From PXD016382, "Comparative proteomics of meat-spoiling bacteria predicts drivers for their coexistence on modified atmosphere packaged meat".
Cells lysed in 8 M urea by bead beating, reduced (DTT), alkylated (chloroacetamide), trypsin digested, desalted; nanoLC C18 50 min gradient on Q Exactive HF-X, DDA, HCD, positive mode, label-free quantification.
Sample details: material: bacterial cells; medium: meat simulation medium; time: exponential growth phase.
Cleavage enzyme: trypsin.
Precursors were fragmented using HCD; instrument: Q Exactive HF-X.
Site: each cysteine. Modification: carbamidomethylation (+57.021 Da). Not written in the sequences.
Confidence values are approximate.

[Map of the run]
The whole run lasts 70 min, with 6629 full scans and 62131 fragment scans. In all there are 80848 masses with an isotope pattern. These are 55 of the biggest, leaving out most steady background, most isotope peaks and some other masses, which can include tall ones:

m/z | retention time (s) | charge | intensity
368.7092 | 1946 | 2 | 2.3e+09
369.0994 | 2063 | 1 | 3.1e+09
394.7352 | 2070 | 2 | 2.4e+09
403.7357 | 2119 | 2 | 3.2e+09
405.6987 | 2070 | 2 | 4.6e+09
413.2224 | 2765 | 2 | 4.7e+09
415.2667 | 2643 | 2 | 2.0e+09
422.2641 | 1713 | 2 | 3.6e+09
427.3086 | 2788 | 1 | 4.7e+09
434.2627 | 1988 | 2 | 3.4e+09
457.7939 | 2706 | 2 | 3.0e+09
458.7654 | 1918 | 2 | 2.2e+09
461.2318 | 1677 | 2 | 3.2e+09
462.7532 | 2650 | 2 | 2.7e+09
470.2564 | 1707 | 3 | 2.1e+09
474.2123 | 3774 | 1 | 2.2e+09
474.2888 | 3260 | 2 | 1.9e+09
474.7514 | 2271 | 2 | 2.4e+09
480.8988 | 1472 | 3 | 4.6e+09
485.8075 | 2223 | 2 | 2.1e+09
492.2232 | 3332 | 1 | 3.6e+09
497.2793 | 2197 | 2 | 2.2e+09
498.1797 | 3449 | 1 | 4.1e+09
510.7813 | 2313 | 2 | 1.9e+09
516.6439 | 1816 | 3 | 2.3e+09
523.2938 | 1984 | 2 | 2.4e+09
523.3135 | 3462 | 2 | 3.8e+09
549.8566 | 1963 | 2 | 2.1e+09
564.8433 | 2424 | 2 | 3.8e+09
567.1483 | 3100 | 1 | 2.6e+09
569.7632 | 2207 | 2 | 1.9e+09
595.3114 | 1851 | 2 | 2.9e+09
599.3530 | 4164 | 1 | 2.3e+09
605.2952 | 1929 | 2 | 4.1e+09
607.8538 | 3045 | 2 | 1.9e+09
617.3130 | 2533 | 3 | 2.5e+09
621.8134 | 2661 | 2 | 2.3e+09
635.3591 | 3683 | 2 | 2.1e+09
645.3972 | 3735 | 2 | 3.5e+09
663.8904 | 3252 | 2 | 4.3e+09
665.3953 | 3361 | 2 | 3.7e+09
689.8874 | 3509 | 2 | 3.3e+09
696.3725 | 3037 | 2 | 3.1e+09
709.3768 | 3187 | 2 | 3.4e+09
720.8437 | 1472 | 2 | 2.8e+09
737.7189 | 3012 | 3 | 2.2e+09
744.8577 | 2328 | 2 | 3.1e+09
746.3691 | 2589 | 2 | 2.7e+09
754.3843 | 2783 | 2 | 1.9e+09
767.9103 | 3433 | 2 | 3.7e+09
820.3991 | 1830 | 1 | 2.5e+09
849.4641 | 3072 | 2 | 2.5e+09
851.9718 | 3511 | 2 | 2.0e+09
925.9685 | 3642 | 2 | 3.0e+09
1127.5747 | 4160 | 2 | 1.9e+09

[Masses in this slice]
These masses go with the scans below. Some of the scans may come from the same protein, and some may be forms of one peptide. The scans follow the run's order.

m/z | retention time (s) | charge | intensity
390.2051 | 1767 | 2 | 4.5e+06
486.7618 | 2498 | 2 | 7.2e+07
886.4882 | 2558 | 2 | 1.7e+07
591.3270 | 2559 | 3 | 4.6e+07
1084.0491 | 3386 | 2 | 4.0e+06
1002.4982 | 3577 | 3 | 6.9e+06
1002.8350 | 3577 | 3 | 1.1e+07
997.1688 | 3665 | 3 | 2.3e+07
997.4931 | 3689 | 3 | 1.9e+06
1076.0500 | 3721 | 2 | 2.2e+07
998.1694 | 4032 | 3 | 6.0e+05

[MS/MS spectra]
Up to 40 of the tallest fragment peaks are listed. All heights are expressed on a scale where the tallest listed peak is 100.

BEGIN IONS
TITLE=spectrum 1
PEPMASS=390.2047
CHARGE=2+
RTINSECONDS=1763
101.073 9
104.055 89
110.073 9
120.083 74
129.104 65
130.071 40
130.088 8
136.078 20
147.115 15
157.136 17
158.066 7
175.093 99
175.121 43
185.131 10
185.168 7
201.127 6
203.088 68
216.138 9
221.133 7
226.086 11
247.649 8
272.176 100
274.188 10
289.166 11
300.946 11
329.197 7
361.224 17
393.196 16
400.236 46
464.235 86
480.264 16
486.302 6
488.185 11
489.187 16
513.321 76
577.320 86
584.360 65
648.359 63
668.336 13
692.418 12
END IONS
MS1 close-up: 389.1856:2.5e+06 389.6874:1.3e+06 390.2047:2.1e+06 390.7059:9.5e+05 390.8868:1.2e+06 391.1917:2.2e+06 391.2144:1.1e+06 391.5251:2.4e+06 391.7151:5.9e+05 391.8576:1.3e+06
Possible peptides:
1. MAIAM[+15.9949]AR	high
Identified fragments:
mz,ion
175.12,y1+
393.20,y3+
464.24,y4+
577.32,y5+
289.17,y5++
648.36,y6+
203.09,b2+
329.20,y3-CH4SO+
400.24,y4-CH4SO+
513.32,y5-CH4SO+
584.36,y6-CH4SO+
175.09,a2+
157.14,internal AI-CO
185.13,internal AI
104.06,imm M

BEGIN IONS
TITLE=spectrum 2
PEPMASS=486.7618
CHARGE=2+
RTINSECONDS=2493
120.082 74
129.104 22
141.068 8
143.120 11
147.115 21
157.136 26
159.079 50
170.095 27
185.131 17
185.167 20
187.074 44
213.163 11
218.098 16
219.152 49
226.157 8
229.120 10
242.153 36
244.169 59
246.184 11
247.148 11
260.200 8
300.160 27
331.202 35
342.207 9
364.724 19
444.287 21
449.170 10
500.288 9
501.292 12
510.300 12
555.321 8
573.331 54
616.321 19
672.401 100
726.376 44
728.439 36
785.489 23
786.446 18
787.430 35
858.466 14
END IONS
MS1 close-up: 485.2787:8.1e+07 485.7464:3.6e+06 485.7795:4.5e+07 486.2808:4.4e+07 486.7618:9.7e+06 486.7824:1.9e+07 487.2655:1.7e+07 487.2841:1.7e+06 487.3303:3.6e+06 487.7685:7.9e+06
Possible peptides:
1. FVTDYSIK	high
Identified fragments:
mz,ion
147.12,y1+
260.20,y2+
510.30,y4+
726.38,y6+
247.15,b2+
129.10,y1-H2O+
219.15,a2+
120.08,imm F
Likely also present: DAIVEISPK (2+), giving b2+ 187.07, y2+ 244.17, b3+ 300.16, y3+ 331.20, y4+ 444.29, y5+ 573.33, y6+ 672.40, y7+ 785.49

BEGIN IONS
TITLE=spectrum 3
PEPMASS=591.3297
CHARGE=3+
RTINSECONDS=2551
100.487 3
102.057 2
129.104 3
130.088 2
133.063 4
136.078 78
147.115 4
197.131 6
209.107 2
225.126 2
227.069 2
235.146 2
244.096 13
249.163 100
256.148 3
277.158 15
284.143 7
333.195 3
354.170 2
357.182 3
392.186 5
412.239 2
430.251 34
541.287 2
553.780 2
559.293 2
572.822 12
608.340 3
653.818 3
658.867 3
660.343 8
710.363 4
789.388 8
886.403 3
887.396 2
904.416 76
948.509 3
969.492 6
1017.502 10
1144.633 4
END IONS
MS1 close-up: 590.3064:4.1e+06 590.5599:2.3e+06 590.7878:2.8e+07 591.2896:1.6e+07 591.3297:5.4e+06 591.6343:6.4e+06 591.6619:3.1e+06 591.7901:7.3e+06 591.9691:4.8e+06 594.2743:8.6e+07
Possible peptides:
1. DQLVTAPVGTSLKDAEK	fairly high
Identified fragments:
mz,ion
147.12,y1+
948.51,y9+
1144.63,y11+
572.82,y11++
608.34,y12++
658.87,y13++
244.10,b2+
357.18,b3+
129.10,y1-H2O+
130.09,y1-NH3+
227.07,b2-NH3+
102.06,imm E

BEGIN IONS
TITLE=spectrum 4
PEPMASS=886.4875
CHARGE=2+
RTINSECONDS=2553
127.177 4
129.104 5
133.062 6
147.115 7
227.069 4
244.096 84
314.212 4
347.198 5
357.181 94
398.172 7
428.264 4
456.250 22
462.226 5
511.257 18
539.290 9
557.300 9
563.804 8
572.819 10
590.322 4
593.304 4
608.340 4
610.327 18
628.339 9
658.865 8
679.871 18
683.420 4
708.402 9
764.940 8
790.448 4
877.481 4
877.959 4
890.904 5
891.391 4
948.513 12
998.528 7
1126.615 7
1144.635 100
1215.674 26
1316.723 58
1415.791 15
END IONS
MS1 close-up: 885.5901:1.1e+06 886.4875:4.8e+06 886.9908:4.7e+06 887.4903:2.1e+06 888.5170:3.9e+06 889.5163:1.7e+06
The same neutral mass as scan 3, in a different charge state and at about the same time. Shared peaks include that scan's b2+, b3+, y1+, y9+, y11+, y11++, y12++ and y13++.
Possible peptides:
1. DQLVTAPVGTSLKDAEK	high
Identified fragments:
mz,ion
147.12,y1+
347.20,y3+
462.23,y4+
590.32,y5+
790.45,y7+
948.51,y9+
1144.64,y11+
572.82,y11++
1215.67,y12+
608.34,y12++
1316.72,y13+
658.87,y13++
1415.79,y14+
708.40,y14++
764.94,y15++
244.10,b2+
357.18,b3+
456.25,b4+
557.30,b5+
628.34,b6+
129.10,y1-H2O+
1126.62,y11-H2O+
227.07,b2-NH3+
539.29,b5-H2O+
610.33,b6-H2O+
877.48,precursor-H2O++
314.21,internal LVT

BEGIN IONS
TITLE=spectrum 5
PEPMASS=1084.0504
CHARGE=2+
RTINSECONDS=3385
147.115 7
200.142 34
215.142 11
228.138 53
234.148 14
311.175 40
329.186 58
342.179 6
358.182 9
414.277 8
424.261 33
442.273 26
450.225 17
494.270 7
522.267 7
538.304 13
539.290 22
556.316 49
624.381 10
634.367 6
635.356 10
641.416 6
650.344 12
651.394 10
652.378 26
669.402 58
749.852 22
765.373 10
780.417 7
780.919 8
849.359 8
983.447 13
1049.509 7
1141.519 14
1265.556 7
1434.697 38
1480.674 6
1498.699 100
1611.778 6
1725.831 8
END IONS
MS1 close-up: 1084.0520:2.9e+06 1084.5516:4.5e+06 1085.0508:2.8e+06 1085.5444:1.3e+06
Possible peptides:
1. NITLNIPLM[+15.9949]SASMDTVTDSK	high
Identified fragments:
mz,ion
147.12,y1+
234.15,y2+
450.23,y4+
650.34,y6+
765.37,y7+
983.45,y9+
1141.52,y11+
1498.70,y14+
749.85,y14++
1611.78,y15+
1725.83,y16+
228.14,b2+
329.19,b3+
442.27,b4+
556.32,b5+
669.40,b6+
1434.70,y14-CH4SO+
1480.67,y14-H2O+
311.18,b3-H2O+
424.26,b4-H2O+
538.30,b5-H2O+
539.29,b5-NH3+
651.39,b6-H2O+
652.38,b6-NH3+
200.14,a2+
414.28,a4+
215.14,internal IT
358.18,internal PLM[+15.9949]

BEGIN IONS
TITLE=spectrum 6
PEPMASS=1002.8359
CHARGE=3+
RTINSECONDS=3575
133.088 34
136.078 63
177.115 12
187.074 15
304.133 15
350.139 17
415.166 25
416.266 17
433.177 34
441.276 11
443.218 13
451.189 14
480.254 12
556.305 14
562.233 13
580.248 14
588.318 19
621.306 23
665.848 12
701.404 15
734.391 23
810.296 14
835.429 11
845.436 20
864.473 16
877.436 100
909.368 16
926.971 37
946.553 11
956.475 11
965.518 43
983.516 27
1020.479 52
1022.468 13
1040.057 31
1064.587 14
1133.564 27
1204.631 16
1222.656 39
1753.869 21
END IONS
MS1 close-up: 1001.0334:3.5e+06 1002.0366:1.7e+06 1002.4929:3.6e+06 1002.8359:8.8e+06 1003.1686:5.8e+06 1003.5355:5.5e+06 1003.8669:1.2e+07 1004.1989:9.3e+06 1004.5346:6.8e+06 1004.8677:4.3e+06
Possible peptides:
1. EGYTFDDVLLVPAESHVLPNDVDM[+15.9949]SVK isolated at M+1	fairly high
Identified fragments:
mz,ion
480.25,y4+
1020.48,y9+
1133.56,y10+
1753.87,y16+
877.44,y16++
926.97,y17++
983.52,y18++
1040.06,y19++
1204.63,y22++
187.07,b2+
350.14,b3+
451.19,b4+
956.48,y9-CH4SO+
845.44,y16-CH4SO++
433.18,b4-H2O+
580.25,b5-H2O+
909.37,b8-H2O+
1022.47,b9-H2O+
441.28,internal DVLL
443.22,internal DDVL
621.31,internal PAESHV
136.08,imm Y

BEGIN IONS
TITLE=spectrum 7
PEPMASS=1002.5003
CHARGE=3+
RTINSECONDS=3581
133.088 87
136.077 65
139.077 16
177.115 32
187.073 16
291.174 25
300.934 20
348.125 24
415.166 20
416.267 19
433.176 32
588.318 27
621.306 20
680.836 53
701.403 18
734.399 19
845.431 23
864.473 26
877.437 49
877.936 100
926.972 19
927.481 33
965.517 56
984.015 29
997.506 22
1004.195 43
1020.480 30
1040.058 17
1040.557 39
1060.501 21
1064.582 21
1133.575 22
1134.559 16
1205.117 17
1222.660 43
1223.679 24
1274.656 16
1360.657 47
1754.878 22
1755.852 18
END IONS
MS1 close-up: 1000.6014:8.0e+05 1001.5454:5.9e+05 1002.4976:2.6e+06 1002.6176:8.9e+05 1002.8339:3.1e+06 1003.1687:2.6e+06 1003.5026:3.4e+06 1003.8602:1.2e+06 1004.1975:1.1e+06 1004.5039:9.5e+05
Possible peptides:
1. EGYTFDDVLLVPAESHVLPNDVDM[+15.9949]SVK	low
Identified fragments:
mz,ion
1020.48,y9+
1133.58,y10+
877.44,y16++
926.97,y17++
1040.06,y19++
187.07,b2+
433.18,b4-H2O+
1755.85,b16-H2O+
136.08,imm Y
877.94,y16++ isotope
927.48,y17++ isotope
1040.56,y19++ isotope

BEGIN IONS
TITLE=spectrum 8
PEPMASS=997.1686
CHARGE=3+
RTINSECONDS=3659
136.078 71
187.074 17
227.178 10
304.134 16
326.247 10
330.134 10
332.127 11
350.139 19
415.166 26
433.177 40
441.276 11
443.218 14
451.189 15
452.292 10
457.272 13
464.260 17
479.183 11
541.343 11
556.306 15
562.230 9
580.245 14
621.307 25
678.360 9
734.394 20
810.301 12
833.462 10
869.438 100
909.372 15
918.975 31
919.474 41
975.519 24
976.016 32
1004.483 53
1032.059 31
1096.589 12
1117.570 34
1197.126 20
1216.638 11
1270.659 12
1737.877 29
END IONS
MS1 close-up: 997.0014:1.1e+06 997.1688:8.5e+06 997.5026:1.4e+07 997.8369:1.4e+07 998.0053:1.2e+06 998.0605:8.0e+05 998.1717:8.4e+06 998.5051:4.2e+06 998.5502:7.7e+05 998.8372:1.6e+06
Possible peptides:
1. EGYTFDDVLLVPAESHVLPNDVDMSVK	fairly high
Identified fragments:
mz,ion
464.26,y4+
678.36,y6+
1004.48,y9+
1117.57,y10+
1216.64,y11+
1737.88,y16+
869.44,y16++
918.98,y17++
975.52,y18++
1032.06,y19++
187.07,b2+
350.14,b3+
451.19,b4+
332.13,b3-H2O+
433.18,b4-H2O+
580.25,b5-H2O+
810.30,b7-H2O+
909.37,b8-H2O+
227.18,internal LL
326.25,internal VLL
330.13,internal DDV
441.28,internal DVLL
443.22,internal DDVL
479.18,internal TFDD
621.31,internal PAESHV
136.08,imm Y
919.47,y17++ isotope
976.02,y18++ isotope

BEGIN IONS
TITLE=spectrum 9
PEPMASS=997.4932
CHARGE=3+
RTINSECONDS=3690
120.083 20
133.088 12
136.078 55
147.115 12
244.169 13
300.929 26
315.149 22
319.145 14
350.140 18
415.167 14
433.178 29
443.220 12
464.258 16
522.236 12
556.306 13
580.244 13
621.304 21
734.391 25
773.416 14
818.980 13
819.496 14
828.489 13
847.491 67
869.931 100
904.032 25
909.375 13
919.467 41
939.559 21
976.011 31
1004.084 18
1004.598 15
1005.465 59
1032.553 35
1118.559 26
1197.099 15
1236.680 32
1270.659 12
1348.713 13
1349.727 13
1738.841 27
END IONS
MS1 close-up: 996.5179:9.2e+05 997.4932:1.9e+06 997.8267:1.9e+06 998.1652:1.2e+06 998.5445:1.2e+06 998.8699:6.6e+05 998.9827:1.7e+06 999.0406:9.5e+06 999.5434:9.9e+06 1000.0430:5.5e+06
Relative to scan 8, this peptide measures about 0.97 Da heavier. Shared peaks include that scan's b3+ and y4+. Moved by the same mass, divided by the ion's charge: scan 8's y9+ to 1005.47, y10+ to 1118.56, y16+ to 1738.84, y16++ to 869.93, y17++ to 919.47.
Possible peptides:
1. EGYTFDDVLLVPAESHVLPN[+0.9840]DVDMSVK	fairly high
Identified fragments:
mz,ion
147.12,y1+
464.26,y4+
1005.47,y9+
1118.56,y10+
1738.84,y16+
869.93,y16++
919.47,y17++
976.01,y18++
1032.55,y19++
1270.66,y23++
350.14,b3+
433.18,b4-H2O+
580.24,b5-H2O+
909.38,b8-H2O+
443.22,internal DDVL
522.24,internal PAESH
621.30,internal PAESHV
120.08,imm F
136.08,imm Y

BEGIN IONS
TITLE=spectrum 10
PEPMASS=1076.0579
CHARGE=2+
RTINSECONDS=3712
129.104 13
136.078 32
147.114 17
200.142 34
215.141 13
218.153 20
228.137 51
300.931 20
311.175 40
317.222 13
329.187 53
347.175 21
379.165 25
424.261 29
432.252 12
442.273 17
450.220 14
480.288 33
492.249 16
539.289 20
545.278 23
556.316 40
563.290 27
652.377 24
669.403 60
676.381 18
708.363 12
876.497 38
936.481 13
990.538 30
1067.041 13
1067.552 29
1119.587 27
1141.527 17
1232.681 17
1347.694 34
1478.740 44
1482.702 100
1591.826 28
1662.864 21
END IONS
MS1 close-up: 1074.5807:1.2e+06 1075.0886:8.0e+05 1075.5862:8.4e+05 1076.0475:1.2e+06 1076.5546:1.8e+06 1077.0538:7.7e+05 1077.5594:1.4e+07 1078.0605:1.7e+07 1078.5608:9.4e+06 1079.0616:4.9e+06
Compared with scan 5, the neutral mass is about 15.99 Da lighter. Recurring here: scan 5's b2+, b3+, b4+, b5+, b6+, y1+ and y11+. Shifted by that mass: scan 5's y14+ to 1482.70.
Possible peptides:
1. NITLNIPLMSASMDTVTDSK	fairly high
Identified fragments:
mz,ion
147.11,y1+
1141.53,y11+
1482.70,y14+
228.14,b2+
329.19,b3+
442.27,b4+
556.32,b5+
669.40,b6+
129.10,y1-H2O+
311.18,b3-H2O+
424.26,b4-H2O+
539.29,b5-NH3+
652.38,b6-NH3+
200.14,a2+
1067.04,precursor-H2O++
215.14,internal IT
1067.55,precursor-H2O++ isotope

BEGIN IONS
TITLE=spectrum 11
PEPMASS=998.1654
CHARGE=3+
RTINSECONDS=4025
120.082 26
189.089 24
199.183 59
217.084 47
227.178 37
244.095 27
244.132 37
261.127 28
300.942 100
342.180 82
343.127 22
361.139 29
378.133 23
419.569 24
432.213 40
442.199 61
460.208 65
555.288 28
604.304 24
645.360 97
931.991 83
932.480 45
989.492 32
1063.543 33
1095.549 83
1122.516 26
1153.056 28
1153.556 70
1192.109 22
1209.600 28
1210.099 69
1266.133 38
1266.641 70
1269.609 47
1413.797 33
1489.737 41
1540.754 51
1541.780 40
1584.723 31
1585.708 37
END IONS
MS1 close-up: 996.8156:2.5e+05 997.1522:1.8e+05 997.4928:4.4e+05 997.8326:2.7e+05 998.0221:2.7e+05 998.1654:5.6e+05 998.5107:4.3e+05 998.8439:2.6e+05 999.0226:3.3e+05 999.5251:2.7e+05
Possible peptides:
1. SESGVIIDPFFLTPDHLVSDAEELM[+15.9949]GR isolated at M+2	fairly high
Identified fragments:
mz,ion
1122.52,y10+
1095.55,y19++
1153.06,y20++
1209.60,y21++
1266.13,y22++
217.08,b2+
361.14,b4+
460.21,b5+
1063.54,y19-CH4SO++
343.13,b4-H2O+
442.20,b5-H2O+
555.29,b6-H2O+
189.09,a2+
432.21,a5+
244.13,internal SGV
120.08,imm F
1153.56,y20++ isotope
1210.10,y21++ isotope
1266.64,y22++ isotope

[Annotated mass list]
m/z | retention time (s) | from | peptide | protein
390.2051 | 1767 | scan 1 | MAIAM[+15.9949]AR | guaB
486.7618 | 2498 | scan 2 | FVTDYSIK | guaB
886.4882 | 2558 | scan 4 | DQLVTAPVGTSLKDAEK | guaB
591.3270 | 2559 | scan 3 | DQLVTAPVGTSLKDAEK | guaB
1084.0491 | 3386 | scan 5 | NITLNIPLM[+15.9949]SASMDTVTDSK | guaB
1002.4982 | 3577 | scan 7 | EGYTFDDVLLVPAESHVLPNDVDM[+15.9949]SVK (uncertain) | guaB, if the peptide is right
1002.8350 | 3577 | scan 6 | EGYTFDDVLLVPAESHVLPNDVDM[+15.9949]SVK isolated at M+1 | guaB
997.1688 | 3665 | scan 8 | EGYTFDDVLLVPAESHVLPNDVDMSVK | guaB
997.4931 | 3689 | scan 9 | EGYTFDDVLLVPAESHVLPN[+0.9840]DVDMSVK | guaB
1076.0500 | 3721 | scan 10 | NITLNIPLMSASMDTVTDSK | guaB
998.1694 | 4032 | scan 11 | SESGVIIDPFFLTPDHLVSDAEELM[+15.9949]GR isolated at M+2 | guaB

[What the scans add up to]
- Scans 1, 2, 3, 4, 5, 6, 8, 9, 10 and 11: 6 peptides of Inosine-5'-monophosphate dehydrogenase (guaB, A0AAW9K2J8). These scans cover residues 11-37, 41-67, 93-119, 147-154 and 162-178 of its 493 residues. Scan 7 may belong here too.